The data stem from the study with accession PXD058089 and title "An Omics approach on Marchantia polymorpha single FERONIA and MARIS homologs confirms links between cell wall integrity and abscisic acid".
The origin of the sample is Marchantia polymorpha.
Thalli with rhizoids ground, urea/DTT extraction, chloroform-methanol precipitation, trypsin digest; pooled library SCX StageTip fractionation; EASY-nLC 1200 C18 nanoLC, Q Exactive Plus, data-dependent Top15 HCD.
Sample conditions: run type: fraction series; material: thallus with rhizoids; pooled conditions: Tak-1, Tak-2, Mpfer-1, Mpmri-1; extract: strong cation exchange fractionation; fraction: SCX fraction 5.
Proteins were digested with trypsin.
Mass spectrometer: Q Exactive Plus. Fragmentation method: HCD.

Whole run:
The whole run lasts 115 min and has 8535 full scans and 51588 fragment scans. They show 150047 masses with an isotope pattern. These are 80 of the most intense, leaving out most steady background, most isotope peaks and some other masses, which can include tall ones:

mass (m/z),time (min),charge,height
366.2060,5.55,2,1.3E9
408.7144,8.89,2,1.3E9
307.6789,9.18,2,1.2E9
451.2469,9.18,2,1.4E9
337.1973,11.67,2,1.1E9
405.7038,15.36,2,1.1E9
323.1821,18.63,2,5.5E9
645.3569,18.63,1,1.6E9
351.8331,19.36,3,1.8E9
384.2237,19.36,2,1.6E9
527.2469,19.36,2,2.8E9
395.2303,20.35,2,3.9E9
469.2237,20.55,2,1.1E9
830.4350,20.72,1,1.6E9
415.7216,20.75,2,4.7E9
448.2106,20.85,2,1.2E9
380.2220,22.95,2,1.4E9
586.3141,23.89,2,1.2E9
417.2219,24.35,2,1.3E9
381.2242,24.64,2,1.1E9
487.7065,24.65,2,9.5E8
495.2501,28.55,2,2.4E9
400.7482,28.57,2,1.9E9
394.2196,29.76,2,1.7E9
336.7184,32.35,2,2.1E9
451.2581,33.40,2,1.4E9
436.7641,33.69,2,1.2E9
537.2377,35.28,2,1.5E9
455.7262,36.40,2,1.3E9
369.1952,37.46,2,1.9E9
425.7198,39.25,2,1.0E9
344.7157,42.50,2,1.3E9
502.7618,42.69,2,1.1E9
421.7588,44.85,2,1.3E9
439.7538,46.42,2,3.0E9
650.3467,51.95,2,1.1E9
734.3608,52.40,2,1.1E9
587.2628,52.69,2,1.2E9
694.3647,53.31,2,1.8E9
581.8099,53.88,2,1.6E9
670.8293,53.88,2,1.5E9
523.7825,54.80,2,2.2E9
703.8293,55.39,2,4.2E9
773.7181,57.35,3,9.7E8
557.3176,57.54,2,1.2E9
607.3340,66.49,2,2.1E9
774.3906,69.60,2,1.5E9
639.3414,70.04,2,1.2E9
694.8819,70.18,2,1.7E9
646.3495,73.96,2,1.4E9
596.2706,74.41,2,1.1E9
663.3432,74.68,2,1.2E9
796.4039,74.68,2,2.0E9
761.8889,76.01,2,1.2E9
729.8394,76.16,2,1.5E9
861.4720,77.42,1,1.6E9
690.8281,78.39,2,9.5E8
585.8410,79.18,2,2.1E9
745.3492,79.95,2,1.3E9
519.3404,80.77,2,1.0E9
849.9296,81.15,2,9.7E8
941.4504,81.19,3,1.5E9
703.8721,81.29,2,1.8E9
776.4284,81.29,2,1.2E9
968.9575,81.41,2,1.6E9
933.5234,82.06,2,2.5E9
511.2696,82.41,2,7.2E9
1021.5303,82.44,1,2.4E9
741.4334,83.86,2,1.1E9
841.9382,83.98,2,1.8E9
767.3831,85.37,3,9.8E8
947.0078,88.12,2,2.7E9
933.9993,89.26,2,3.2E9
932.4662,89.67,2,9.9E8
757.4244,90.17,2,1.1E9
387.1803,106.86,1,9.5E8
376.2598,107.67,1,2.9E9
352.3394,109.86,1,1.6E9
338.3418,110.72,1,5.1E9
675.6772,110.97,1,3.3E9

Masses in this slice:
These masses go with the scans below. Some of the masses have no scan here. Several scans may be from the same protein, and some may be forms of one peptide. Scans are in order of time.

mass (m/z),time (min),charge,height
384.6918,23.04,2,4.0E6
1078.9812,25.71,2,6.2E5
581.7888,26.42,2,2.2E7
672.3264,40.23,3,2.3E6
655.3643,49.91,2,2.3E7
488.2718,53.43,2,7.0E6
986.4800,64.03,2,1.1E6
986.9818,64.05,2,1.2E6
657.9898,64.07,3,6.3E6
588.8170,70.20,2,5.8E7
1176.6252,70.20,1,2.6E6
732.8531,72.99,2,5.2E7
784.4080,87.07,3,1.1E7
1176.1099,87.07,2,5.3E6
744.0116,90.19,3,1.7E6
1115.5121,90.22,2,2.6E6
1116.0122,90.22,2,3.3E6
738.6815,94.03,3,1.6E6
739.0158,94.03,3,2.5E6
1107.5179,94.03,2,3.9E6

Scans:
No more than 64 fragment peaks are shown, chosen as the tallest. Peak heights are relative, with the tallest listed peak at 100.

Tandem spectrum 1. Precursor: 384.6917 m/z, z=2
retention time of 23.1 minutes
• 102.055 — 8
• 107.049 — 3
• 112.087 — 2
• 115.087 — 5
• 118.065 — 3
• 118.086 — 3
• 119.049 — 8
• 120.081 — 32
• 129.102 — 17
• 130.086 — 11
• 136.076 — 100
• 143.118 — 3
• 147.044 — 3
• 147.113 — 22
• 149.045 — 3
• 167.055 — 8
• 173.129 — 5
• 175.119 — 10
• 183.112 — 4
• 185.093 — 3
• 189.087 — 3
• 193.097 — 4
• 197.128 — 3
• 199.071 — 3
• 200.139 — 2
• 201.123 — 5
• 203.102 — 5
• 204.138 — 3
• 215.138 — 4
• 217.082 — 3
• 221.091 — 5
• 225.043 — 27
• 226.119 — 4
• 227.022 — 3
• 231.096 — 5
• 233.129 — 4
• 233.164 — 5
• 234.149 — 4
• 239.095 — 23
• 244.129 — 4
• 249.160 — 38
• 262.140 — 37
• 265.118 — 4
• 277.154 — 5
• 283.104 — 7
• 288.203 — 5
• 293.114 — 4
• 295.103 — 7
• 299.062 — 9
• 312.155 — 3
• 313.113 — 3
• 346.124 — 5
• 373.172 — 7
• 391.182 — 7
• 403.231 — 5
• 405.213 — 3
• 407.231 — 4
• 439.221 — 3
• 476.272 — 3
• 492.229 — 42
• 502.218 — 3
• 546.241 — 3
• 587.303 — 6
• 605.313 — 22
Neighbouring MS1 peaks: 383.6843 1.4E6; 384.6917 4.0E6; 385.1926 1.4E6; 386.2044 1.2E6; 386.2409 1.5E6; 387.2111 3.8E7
Possible sequences: no reliable match

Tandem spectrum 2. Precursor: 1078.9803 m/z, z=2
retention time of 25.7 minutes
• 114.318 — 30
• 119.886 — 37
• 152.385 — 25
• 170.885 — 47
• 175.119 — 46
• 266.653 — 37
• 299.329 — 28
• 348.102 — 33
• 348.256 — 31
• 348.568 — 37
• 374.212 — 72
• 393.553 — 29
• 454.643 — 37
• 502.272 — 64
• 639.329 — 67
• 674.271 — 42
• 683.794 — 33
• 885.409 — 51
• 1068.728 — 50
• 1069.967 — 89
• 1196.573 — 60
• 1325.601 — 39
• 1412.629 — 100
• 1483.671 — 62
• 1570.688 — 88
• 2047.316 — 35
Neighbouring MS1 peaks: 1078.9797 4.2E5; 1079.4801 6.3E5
Possible sequences:
  GSQDAQSASESGNEGLHQAQR (90%)
Fragment annotation: y1 175.12; y3 374.21; y4 502.27; y5 639.33; b7 674.27; y17(2+) 885.41; parent-18(2+) 1069.97; y11 1196.57; y12 1325.60; y13 1412.63; y14 1483.67

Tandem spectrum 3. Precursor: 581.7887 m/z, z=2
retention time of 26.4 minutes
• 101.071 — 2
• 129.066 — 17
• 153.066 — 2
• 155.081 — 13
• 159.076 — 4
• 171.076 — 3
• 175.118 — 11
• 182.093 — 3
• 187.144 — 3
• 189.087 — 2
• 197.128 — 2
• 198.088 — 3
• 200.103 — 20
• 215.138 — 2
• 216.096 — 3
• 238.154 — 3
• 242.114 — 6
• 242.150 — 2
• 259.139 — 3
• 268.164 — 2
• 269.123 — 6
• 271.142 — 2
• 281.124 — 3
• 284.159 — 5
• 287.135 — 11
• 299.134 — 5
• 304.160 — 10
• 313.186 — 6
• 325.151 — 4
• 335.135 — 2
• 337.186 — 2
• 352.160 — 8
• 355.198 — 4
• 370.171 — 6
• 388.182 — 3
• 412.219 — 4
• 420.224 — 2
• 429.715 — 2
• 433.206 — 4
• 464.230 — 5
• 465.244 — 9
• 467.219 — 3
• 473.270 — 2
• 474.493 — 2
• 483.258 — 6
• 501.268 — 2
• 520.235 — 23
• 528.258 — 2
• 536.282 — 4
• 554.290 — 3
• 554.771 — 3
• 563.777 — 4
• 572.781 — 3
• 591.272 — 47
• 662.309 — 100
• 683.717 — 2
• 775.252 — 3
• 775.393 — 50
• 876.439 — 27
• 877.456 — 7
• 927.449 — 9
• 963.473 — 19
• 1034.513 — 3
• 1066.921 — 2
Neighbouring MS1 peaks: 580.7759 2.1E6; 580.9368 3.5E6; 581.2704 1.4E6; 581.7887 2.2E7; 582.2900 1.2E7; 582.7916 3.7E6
Possible sequences:
  AGASTLAASEER (99%)
Fragment annotation: a2 101.07; b2 129.07; int AS 159.08; int ST-18 171.08; y1 175.12; b3-18 182.09; int TL-28 187.14; int ST 189.09; int TL-18 197.13; int GAS-18 198.09; b3 200.10; int TL 215.14; int GAS 216.10; a4 259.14; b4-18 269.12; b4 287.14; y2 304.16; b5-18 370.17; b5 388.18; y8-18(2+) 429.72; y3 433.21; a6 473.27; b6-18 483.26; b6 501.27; y4 520.24; b7-18 554.29; parent-18(2+) 572.78; y5 591.27; y6 662.31; y7 775.39; y8 876.44; y9 963.47; y10 1034.51

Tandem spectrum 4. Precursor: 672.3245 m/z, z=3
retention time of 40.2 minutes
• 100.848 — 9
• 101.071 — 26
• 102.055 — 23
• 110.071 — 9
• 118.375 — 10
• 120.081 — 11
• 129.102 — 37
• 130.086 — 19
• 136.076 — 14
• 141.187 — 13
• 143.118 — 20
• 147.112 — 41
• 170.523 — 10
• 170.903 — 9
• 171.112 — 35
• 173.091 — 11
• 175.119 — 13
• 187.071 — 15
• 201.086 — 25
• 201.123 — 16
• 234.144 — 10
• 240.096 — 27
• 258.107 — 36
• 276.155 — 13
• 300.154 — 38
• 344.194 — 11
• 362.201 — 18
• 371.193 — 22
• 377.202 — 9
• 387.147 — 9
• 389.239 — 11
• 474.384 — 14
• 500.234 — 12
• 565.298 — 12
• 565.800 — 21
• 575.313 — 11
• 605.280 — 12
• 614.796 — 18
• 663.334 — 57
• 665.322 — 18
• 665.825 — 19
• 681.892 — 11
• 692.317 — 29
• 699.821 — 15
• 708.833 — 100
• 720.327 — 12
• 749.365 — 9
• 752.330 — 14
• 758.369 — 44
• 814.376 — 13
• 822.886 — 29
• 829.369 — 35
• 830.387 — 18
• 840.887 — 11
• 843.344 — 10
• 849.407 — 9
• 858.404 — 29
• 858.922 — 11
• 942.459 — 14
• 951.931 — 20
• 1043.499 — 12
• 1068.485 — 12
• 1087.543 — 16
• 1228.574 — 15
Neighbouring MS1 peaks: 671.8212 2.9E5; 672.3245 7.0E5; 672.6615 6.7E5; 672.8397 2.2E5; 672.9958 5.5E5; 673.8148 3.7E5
Possible sequences:
  LGEAEVSTGQTLHSGADQSK (99%)
Fragment annotation: immonium Q 101.07; immonium E 102.06; immonium H 110.07; y1-18 129.10; y1-17 130.09; a2 143.12; y1 147.11; b2 171.11; y3-17(2+) 173.09; int GE 187.07; int EA 201.09; y2 234.14; int GEA-18 240.10; int GEA 258.11; b3 300.15; y3-18 344.19; y3 362.20; b4 371.19; int GEAE 387.15; b5 500.23; y6 605.28; y12(2+) 614.80; y13(2+) 665.32; y13(2+) 13C 665.83; y7 692.32; y14-18(2+) 699.82; y14(2+) 708.83; y15-18(2+) 749.37; y15(2+) 758.37; y16-17(2+) 814.38; y16(2+) 822.89; y8 829.37; y17-18(2+) 849.41; y17(2+) 858.40; y9 942.46; y10 1043.50; y12 1228.57

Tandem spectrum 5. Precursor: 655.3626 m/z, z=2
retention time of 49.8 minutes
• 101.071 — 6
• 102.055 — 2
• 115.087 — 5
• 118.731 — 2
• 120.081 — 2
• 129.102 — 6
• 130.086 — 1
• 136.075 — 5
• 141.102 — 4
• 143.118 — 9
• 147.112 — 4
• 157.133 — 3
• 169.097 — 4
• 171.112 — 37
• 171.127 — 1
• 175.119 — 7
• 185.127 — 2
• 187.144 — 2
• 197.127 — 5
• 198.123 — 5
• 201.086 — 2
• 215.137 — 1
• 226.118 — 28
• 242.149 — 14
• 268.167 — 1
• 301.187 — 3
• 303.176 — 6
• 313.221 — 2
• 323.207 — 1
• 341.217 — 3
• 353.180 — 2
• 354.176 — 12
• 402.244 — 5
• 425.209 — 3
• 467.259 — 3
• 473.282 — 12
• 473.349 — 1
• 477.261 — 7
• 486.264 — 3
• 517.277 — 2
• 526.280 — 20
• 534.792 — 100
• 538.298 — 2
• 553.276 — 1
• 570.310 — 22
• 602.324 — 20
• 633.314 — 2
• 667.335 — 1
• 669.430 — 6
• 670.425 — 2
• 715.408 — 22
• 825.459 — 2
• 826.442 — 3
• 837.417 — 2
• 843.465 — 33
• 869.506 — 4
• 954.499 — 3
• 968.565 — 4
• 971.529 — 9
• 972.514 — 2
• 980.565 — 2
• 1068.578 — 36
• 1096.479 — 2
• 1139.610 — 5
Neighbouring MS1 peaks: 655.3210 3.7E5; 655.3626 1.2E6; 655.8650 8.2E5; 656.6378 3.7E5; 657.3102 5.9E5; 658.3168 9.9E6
Possible sequences:
  VAAPQQLEAVQR (99%)
Fragment annotation: immonium Q 101.07; immonium E 102.06; int AP-28 141.10; a2 143.12; int AP 169.10; b2 171.11; y1 175.12; int PQ-28 198.12; int EA 201.09; int PQ 226.12; b3 242.15; y2 303.18; int PQQ 354.18; y3 402.24; b5 467.26; y4 473.28; y8-18(2+) 477.26; y8(2+) 486.26; y9-17(2+) 526.28; y9(2+) 534.79; y10(2+) 570.31; y5 602.32; int PQQLEA 667.34; y6 715.41; y7-18 825.46; y7-17 826.44; y7 843.47; y8-17 954.50; y8 971.53; y9 1068.58; y10 1139.61

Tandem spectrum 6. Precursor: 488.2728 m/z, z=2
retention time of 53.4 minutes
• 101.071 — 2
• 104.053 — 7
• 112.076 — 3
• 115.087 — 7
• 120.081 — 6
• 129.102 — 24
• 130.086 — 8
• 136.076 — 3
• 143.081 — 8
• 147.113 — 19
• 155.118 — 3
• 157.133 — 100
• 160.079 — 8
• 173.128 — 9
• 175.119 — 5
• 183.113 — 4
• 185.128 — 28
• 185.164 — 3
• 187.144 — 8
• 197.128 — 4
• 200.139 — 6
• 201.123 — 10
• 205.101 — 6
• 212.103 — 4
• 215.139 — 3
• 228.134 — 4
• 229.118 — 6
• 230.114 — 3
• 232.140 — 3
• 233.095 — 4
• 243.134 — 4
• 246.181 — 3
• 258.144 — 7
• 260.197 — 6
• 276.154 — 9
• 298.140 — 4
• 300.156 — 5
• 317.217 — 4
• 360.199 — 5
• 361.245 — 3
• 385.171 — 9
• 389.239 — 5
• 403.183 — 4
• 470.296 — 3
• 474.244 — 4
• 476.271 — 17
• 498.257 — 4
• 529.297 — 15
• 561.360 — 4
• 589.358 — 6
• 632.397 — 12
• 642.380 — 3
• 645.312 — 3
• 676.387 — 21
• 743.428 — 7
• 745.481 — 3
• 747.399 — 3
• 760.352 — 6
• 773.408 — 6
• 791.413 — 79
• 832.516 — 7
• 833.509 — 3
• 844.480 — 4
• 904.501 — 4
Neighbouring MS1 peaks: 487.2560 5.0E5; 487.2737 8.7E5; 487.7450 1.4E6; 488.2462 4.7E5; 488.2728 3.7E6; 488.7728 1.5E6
Possible sequences:
  ALDSISLEK (99%)
Fragment annotation: y1-18 129.10; y1-17 130.09; y1 147.11; a2 157.13; int SI-28 173.13; int SI-18 183.11; b2 185.13; int SI 201.12; int LE-28 215.14; int LD 229.12; int LE 243.13; y2-18 258.14; y2 276.15; b3 300.16; y3 389.24; int DSIS 403.18; y4 476.27; y5 589.36; y6 676.39; y7-18 773.41; y7 791.41; y8 904.50

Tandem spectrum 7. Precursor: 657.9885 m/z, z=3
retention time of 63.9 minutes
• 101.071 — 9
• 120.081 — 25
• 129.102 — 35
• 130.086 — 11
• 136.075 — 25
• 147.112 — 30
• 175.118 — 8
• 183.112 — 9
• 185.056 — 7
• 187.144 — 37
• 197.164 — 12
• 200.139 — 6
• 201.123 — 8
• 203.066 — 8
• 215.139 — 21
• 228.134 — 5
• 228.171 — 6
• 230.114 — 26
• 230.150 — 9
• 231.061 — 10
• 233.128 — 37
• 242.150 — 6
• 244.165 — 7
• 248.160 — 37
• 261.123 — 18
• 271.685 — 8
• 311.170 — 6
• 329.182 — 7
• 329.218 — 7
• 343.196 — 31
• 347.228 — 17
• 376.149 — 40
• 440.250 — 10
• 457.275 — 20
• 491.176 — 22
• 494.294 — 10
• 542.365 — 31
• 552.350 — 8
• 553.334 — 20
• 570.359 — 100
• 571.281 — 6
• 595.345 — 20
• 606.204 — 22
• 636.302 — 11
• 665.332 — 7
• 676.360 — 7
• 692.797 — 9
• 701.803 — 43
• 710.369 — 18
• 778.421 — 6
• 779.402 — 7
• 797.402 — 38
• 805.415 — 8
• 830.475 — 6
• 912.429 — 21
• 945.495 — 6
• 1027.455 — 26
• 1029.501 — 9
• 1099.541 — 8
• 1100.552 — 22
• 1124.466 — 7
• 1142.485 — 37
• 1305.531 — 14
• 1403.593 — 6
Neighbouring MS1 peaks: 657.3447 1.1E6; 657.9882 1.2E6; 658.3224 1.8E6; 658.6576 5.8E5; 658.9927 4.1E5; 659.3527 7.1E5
Possible sequences:
  KVTQIPYDDDSDTFVTK (99%)
Fragment annotation: immonium Q 101.07; immonium F 120.08; y1-18 129.10; y1-17 130.09; immonium Y 136.08; y1 147.11; int VT-18 183.11; int DS-18 185.06; int VT 201.12; int DS 203.07; b2 228.17; int TQ 230.11; y2-18 230.15; int DD 231.06; int PY-28 233.13; int QI 242.15; y2 248.16; int PY 261.12; int VTQ-18 311.17; int VTQ 329.18; b3 329.22; int TQI 343.20; y3 347.23; int PYD 376.15; b4-17 440.25; b4 457.28; int PYDD 491.18; y4 494.29; a5 542.37; b5-18 552.35; b5-17 553.33; b5 570.36; y5 595.35; int PYDDD 606.20; y12-18(2+) 692.80; y12(2+) 701.80; y6 710.37; y7 797.40; b7 830.48; y8 912.43; b8 945.50; y9 1027.46; y10-18 1124.47; y10 1142.49; y11 1305.53

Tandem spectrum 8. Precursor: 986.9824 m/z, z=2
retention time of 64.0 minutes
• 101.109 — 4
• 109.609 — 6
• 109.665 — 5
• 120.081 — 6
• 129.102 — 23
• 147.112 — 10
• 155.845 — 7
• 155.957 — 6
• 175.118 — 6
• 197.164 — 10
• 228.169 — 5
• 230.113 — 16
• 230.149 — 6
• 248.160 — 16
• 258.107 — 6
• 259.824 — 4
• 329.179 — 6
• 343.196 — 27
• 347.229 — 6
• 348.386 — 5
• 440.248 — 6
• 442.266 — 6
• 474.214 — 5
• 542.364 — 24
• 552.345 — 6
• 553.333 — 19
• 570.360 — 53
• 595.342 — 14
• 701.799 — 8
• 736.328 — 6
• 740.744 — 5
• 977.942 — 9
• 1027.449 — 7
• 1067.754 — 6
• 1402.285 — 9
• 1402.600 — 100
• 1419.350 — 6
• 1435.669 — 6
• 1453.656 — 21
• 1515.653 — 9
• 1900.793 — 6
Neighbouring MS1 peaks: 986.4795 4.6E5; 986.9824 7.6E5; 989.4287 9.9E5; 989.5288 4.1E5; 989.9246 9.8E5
Possible sequences:
  KVTQIPYDDDSDTFVTK isolated at M+1 (90%)
Fragment annotation: a1 101.11; immonium F 120.08; y1-18 129.10; y1 147.11; b2 228.17; int TQ 230.11; y2-18 230.15; y2 248.16; int VTQ 329.18; int TQI 343.20; y3 347.23; b4-17 440.25; int VTQI 442.27; a5 542.36; b5-18 552.35; b5-17 553.33; b5 570.36; y5 595.34; y12(2+) 701.80; y9 1027.45; y12 1402.60

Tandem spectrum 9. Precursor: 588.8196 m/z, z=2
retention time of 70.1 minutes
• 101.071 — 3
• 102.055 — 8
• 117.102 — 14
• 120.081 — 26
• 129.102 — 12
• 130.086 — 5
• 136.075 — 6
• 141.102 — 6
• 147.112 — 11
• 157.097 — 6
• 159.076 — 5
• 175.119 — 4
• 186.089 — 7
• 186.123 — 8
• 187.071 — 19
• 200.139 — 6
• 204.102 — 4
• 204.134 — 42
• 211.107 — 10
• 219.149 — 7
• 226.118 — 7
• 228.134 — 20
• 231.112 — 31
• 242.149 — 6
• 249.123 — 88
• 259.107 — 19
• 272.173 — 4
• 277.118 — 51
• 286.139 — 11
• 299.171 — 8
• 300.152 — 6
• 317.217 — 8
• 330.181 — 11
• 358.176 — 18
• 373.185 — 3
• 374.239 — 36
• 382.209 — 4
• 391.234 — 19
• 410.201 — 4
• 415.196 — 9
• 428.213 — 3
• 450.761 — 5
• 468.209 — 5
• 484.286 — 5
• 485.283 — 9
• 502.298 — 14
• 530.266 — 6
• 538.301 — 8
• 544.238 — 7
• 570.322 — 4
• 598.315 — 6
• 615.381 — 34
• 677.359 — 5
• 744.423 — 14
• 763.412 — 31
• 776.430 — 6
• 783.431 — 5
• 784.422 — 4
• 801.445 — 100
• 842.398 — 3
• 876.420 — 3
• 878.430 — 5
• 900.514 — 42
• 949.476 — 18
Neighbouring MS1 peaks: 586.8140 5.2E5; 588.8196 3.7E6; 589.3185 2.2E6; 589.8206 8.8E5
Possible sequences:
  EFVGELQGIGK (99%)
Fragment annotation: immonium Q 101.07; a1 102.06; immonium F 120.08; y1-18 129.10; y1-17 130.09; y1 147.11; int VG 157.10; int GE-28 159.08; int QG 186.09; y2-18 186.12; int GE 187.07; y2 204.13; int LQ 242.15; a2 249.12; b2-18 259.11; b2 277.12; int VGE 286.14; int GEL 300.15; y3 317.22; b3-18 358.18; y4 374.24; b4-18 415.20; int GELQ 428.21; y9(2+) 450.76; y5 502.30; b5-18 544.24; y6 615.38; y7 744.42; y8-18 783.43; y8-17 784.42; y8 801.45; b8-18 842.40; y9 900.51
Probable co-eluting peptide: VQADPQFPFK, charge 2, m/z 588.81; its peaks: b2 228.13; b3 299.17; y3 391.23; y4 538.30; y6 763.41; y8 949.48

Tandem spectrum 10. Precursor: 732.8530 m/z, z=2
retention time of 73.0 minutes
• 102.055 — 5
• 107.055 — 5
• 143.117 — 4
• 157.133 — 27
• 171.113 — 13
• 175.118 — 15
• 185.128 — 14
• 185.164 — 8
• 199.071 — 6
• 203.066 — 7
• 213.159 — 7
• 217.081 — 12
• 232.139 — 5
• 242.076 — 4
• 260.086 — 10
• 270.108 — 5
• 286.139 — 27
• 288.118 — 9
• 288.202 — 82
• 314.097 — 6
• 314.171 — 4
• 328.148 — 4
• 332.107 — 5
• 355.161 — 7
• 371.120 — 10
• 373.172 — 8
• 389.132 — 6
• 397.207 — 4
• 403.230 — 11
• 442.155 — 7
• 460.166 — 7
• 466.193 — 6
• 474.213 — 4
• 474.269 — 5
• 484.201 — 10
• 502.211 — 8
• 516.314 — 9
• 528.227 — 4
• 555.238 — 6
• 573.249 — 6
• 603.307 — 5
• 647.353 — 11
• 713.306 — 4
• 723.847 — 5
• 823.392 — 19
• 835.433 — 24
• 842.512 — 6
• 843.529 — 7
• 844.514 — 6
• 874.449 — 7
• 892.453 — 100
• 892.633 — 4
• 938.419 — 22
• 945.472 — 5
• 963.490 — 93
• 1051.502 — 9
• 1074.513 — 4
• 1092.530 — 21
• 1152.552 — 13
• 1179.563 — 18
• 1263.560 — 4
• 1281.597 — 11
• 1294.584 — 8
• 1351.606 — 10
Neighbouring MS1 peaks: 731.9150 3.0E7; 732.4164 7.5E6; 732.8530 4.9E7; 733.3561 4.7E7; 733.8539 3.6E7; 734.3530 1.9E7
Possible sequences:
  LGDSEAGTSMLDIR (99%)
Fragment annotation: immonium E 102.06; a2 143.12; b2 171.11; y1 175.12; int SE-18 199.07; int DS 203.07; int SE 217.08; int GDS-18 242.08; int GDS 260.09; int SEA-18 270.11; b3 286.14; int SEA 288.12; y2 288.20; int DSE-18 314.10; int DSE 332.11; b4-18 355.16; b4 373.17; int GDSE 389.13; y3 403.23; b5-18 484.20; b5 502.21; y4 516.31; b6-18 555.24; b6 573.25; y5 647.35; b8-18 713.31; parent-18(2+) 723.85; y7 835.43; y8-18 874.45; y8 892.45; y9-18 945.47; y9 963.49; y10-18 1074.51; y10 1092.53; y11 1179.56; y12 1294.58; y13 1351.61

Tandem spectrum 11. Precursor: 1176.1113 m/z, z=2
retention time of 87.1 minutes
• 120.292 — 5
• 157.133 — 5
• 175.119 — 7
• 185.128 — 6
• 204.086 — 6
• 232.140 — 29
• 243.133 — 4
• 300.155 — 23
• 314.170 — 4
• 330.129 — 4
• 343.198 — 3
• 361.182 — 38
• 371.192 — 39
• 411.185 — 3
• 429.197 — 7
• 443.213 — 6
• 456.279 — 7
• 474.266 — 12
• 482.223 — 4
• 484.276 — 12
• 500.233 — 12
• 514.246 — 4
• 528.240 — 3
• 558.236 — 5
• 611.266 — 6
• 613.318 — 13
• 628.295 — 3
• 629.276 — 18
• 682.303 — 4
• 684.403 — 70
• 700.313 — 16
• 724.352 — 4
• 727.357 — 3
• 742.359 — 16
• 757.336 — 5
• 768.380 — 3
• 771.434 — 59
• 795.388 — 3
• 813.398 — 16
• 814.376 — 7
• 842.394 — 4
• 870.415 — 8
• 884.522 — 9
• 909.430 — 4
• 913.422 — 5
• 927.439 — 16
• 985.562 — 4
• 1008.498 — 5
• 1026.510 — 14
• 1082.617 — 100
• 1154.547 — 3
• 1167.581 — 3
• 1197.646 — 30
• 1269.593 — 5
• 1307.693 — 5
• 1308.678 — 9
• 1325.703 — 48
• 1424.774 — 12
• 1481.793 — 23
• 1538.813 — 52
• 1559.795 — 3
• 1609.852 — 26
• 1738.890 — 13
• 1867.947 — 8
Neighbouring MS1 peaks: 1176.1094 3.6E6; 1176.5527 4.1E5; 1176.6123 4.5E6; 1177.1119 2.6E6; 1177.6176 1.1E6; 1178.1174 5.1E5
Possible sequences:
  AIDALEEAGGVQDPTLSPLIEGR (99%)
Fragment annotation: a2 157.13; y1 175.12; b2 185.13; y2 232.14; int LE 243.13; b3 300.16; int ALE 314.17; int EEA 330.13; a4 343.20; y3 361.18; b4 371.19; int DALE 429.20; int ALEE 443.21; a5 456.28; y4 474.27; b5 484.28; b6 613.32; y6 684.40; b7-18 724.35; b7 742.36; y7 771.43; b8-18 795.39; b8 813.40; b9 870.42; y8 884.52; b10-18 909.43; b10 927.44; y9 985.56; b11-18 1008.50; b11 1026.51; y10 1082.62; y11 1197.65; b13 1269.59; y12-18 1307.69; y12-17 1308.68; y12 1325.70; y13 1424.77; y14 1481.79; y15 1538.81; y16 1609.85; y17 1738.89; y18 1867.95

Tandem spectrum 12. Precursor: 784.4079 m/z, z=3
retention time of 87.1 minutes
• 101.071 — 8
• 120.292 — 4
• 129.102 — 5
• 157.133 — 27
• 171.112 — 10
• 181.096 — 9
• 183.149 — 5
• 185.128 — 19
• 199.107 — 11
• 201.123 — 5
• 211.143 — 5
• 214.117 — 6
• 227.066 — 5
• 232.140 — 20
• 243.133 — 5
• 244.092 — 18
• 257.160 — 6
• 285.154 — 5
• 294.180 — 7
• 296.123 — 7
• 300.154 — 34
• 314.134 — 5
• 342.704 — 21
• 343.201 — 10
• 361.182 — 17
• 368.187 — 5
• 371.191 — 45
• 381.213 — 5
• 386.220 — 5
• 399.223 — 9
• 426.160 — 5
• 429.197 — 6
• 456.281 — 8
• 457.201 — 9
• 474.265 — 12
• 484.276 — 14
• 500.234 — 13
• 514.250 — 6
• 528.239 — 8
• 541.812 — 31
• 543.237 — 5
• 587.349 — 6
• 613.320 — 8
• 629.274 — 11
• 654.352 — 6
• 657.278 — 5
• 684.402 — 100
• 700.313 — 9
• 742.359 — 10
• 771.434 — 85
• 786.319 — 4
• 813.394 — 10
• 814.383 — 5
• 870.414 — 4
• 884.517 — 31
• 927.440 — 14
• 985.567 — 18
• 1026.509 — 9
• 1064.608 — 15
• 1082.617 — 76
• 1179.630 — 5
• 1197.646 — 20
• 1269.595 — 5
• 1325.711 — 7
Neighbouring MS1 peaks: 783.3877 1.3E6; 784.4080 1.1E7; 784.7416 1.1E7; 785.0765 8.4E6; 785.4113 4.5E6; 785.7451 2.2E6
Same neutral mass as scan 11, at another charge and at about the same time. The peaks in common include that scan's y4, y6, y7, y8, y9, y10, y11 and y12.
Possible sequences:
  AIDALEEAGGVQDPTLSPLIEGR (99%)
Fragment annotation: immonium Q 101.07; a2 157.13; int PT-28 171.11; y3(2+) 181.10; int PL-28 183.15; b2 185.13; int PT 199.11; int LS 201.12; int PL 211.14; int GGV 214.12; y2 232.14; int LE 243.13; int QD 244.09; int GVQ 285.15; y5(2+) 294.18; int DPT-18 296.12; b3 300.15; int DPT 314.13; y6(2+) 342.70; y3 361.18; b4 371.19; y7(2+) 386.22; int PTLS 399.22; int DALE 429.20; a5 456.28; y4 474.27; b5 484.28; y10(2+) 541.81; y5 587.35; b6 613.32; y12-18(2+) 654.35; y6 684.40; b7 742.36; y7 771.43; b8 813.39; b9 870.41; y8 884.52; b10 927.44; y9 985.57; b11 1026.51; y10-18 1064.61; y10 1082.62; y11-18 1179.63; y11 1197.65; b13 1269.60; y12 1325.71

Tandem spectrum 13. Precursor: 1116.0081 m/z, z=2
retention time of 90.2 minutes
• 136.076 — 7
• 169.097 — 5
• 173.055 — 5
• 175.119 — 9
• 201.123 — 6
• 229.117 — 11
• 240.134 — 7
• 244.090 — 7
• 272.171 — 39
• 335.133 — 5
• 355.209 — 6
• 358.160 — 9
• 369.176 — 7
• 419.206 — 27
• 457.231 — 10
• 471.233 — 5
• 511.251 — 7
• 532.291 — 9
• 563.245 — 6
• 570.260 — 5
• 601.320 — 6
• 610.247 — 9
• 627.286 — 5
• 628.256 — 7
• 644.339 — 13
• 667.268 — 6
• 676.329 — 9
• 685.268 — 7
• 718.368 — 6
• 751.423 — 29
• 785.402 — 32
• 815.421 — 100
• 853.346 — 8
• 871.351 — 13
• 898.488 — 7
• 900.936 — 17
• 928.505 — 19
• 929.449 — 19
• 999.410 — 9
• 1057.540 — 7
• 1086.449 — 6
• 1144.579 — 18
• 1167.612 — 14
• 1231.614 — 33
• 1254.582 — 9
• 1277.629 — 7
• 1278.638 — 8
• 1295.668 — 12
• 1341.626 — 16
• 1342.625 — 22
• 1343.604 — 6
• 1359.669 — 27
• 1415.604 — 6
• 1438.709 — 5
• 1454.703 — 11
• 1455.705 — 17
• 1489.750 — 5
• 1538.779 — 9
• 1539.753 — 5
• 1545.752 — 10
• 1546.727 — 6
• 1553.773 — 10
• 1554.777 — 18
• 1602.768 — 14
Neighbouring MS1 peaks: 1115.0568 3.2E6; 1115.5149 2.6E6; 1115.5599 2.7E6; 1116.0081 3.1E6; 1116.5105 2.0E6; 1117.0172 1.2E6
Possible sequences:
  DGAEGPTGWQSSELPWLM[+15.9949]PR isolated at M+1 (90%)
Fragment annotation: b2 173.06; y1 175.12; b3 244.09; y2 272.17; y3-64 355.21; y3 419.21; y4 532.29; b7-18 610.25; b7 628.26; b8-18 667.27; y5 718.37; y6-64 751.42; y6 815.42; b9-18 853.35; b9 871.35; y15(2+) 900.94; y7 928.51; y16(2+) 929.45; b10 999.41; y8 1057.54; b11 1086.45; y9 1144.58; y10-64 1167.61; y10 1231.61; y11-64 1295.67; y11 1359.67; b14 1415.60; y13-64 1538.78; y12 1545.75; y13 1602.77

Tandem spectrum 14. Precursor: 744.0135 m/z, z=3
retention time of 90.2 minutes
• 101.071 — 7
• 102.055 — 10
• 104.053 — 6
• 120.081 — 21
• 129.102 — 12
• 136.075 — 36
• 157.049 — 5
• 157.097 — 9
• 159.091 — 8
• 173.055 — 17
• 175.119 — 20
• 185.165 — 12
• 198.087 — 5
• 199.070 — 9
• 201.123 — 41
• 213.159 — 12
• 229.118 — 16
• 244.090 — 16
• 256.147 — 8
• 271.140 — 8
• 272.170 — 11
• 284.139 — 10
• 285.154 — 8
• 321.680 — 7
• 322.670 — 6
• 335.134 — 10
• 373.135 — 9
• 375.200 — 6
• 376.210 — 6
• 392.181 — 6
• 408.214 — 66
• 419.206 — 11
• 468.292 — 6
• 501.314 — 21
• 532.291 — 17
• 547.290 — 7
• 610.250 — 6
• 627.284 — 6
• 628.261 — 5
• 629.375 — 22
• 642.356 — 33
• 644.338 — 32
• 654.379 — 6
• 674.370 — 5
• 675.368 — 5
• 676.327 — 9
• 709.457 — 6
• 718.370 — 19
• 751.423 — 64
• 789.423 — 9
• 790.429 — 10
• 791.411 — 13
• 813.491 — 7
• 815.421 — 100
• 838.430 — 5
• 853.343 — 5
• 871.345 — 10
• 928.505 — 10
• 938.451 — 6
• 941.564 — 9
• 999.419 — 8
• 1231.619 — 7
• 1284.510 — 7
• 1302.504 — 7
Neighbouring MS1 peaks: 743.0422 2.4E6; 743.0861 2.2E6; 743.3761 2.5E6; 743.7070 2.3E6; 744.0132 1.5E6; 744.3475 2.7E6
Possible sequences:
  DGAEGPTGWQSSELPWLM[+15.9949]PR (99%)
Fragment annotation: immonium Q 101.07; immonium E 102.06; immonium M 104.05; immonium W 159.09; b2 173.06; y1 175.12; b3 244.09; y2 272.17; b4 373.14; y6(2+) 408.21; y3 419.21; y4-64 468.29; y4 532.29; b7-18 610.25; b7 628.26; y5 718.37; y6-64 751.42; y6 815.42; b9-18 853.34; y7 928.51; b10 999.42; y10 1231.62; b13-18 1284.51

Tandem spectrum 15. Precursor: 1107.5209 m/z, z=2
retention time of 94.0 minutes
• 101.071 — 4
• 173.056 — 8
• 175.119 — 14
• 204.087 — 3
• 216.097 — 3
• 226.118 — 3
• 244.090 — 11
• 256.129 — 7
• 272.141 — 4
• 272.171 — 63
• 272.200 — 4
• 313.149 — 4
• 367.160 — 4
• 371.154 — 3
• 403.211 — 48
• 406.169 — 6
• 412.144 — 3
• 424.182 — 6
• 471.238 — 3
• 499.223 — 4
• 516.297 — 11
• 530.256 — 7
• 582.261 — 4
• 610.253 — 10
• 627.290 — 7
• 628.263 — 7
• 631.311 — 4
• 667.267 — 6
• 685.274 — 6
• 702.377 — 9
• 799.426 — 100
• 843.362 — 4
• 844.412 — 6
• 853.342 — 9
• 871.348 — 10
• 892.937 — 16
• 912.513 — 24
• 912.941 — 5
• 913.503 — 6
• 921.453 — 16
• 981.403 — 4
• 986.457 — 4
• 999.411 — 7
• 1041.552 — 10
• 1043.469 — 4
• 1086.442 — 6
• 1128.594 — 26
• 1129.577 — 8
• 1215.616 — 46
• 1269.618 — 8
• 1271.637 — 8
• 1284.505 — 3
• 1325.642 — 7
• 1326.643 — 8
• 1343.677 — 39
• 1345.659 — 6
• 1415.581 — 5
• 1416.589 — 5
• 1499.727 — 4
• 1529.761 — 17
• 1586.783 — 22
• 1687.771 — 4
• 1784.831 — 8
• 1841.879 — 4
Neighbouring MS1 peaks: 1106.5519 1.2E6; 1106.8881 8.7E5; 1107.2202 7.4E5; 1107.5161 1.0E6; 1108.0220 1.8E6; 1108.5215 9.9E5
Against scan 14, the neutral mass is about 15.99 Da lighter. The peaks in common include that scan's b2, b3, b7, b10, y1 and y2. Shifted by that mass: that scan's y3 to 403.21, y4 to 516.30, y5 to 702.38, y6 to 799.43, y7 to 912.51.
Possible sequences:
  DGAEGPTGWQSSELPWLMPR (99%)
Fragment annotation: immonium Q 101.07; b2 173.06; y1 175.12; a3 216.10; b3 244.09; int GPT 256.13; y2 272.17; int GPTG 313.15; y3 403.21; b5-18 412.14; y4 516.30; b7-18 610.25; b7 628.26; b8-18 667.27; b8 685.27; y5 702.38; y6 799.43; a9 843.36; y14(2+) 844.41; b9-18 853.34; b9 871.35; y15(2+) 892.94; y7 912.51; y16-17(2+) 912.94; y16(2+) 921.45; b10-18 981.40; b10 999.41; y8 1041.55; b11 1086.44; y9 1128.59; y10 1215.62; b13-18 1284.51; y11-18 1325.64; y11-17 1326.64; y11 1343.68; b14 1415.58; b14 13C 1416.59; y12 1529.76; y13 1586.78; y16 1841.88

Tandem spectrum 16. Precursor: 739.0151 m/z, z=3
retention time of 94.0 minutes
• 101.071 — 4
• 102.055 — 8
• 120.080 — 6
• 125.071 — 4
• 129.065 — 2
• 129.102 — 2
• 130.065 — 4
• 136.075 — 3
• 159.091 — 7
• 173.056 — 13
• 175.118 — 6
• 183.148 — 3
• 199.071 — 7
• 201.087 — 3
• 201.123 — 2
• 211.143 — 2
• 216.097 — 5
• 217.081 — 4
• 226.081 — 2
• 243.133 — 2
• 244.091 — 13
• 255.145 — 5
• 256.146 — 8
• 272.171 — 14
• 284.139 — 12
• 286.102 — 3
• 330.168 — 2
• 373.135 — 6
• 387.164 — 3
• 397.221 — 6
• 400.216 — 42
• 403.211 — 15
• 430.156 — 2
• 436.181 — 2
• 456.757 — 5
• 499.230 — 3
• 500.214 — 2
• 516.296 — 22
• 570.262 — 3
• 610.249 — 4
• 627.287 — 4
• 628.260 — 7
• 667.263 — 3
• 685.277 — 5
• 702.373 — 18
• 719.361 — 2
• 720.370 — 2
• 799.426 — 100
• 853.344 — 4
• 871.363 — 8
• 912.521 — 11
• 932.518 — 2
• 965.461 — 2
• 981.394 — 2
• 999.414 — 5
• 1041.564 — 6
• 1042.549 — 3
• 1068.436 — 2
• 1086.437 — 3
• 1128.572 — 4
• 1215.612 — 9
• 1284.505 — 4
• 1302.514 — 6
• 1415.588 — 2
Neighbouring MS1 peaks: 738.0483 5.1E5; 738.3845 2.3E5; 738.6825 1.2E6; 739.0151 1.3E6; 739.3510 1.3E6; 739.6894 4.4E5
Possible sequences:
  DGAEGPTGWQSSELPWLMPR isolated at M+1 (99%)
Fragment annotation: immonium Q 101.07; immonium E 102.06; int GA 129.07; immonium W 159.09; b2 173.06; y1 175.12; int LP-28 183.15; int SE-18 199.07; int AE 201.09; int LP 211.14; a3 216.10; int SE 217.08; b3-18 226.08; int EL 243.13; b3 244.09; y2-17 255.15; int PW-28 256.15; y2 272.17; int PW 284.14; b4 373.14; int LPW 397.22; y6(2+) 400.22; y3 403.21; b5 430.16; y7(2+) 456.76; y4 516.30; int PTGWQ 570.26; b7-18 610.25; b7 628.26; b8-18 667.26; b8 685.28; y5 702.37; y6 799.43; b9-18 853.34; b9 871.36; y7 912.52; b10-18 981.39; b10 999.41; y8 1041.56; b11-18 1068.44; b11 1086.44; y9 1128.57; y10 1215.61; b13-18 1284.51; b13 1302.51; b14 1415.59

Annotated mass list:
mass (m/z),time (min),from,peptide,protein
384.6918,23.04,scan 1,not assigned,-
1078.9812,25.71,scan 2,GSQDAQSASESGNEGLHQAQR,Uncharacterized protein (A0A176W199)
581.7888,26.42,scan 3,AGASTLAASEER,Plastid lipid-associated protein/fibrillin conserved domain-containing protein (A0AAF6ATG1)
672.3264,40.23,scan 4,LGEAEVSTGQTLHSGADQSK,Uncharacterized protein (A0A176W199)
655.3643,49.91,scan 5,VAAPQQLEAVQR,Plastid lipid-associated protein/fibrillin conserved domain-containing protein (A0AAF6ATG1)
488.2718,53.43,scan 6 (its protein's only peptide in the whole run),ALDSISLEK,Tr-type G domain-containing protein (A0AAF6B0M2) (rests on one peptide)
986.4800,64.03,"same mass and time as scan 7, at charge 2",KVTQIPYDDDSDTFVTK,Rhodanese domain-containing protein (A0AAF6BF53)
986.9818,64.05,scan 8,KVTQIPYDDDSDTFVTK isolated at M+1,Rhodanese domain-containing protein (A0AAF6BF53)
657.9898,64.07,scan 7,KVTQIPYDDDSDTFVTK,Rhodanese domain-containing protein (A0AAF6BF53)
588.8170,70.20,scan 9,EFVGELQGIGK,Rhodanese domain-containing protein (A0AAF6BF53)
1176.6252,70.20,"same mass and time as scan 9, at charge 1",EFVGELQGIGK,Rhodanese domain-containing protein (A0AAF6BF53)
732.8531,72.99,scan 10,LGDSEAGTSMLDIR,Rhodanese domain-containing protein (A0AAF6BF53)
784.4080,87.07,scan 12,AIDALEEAGGVQDPTLSPLIEGR,Plastid lipid-associated protein/fibrillin conserved domain-containing protein (A0AAF6ATG1)
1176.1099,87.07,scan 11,AIDALEEAGGVQDPTLSPLIEGR,Plastid lipid-associated protein/fibrillin conserved domain-containing protein (A0AAF6ATG1)
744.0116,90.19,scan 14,DGAEGPTGWQSSELPWLM[+15.9949]PR,Rhodanese domain-containing protein (A0AAF6BF53)
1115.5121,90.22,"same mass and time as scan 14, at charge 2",DGAEGPTGWQSSELPWLM[+15.9949]PR,Rhodanese domain-containing protein (A0AAF6BF53)
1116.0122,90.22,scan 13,DGAEGPTGWQSSELPWLM[+15.9949]PR isolated at M+1,Rhodanese domain-containing protein (A0AAF6BF53)
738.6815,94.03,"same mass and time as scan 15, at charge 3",DGAEGPTGWQSSELPWLMPR,Rhodanese domain-containing protein (A0AAF6BF53)
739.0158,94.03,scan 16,DGAEGPTGWQSSELPWLMPR isolated at M+1,Rhodanese domain-containing protein (A0AAF6BF53)
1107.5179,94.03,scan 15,DGAEGPTGWQSSELPWLMPR,Rhodanese domain-containing protein (A0AAF6BF53)

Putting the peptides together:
- Scans 2 and 4: 2 peptides of Uncharacterized protein (AXG93_3751s1080, A0A176W199). These scans cover residues 59-79 and 283-302 of its 550 residues.
- Scans 3, 5, 11 and 12: 3 peptides of Plastid lipid-associated protein/fibrillin conserved domain-containing protein (Mp_1g23400, A0AAF6ATG1). These scans cover residues 103-137 and 357-368 of its 421 residues.
- Scans 7, 8, 9, 10, 13, 14, 15 and 16: 4 peptides of Rhodanese domain-containing protein (Mp_5g05200, A0AAF6BF53). These scans cover residues 179-192, 211-227, 270-289 and 376-386 of its 533 residues.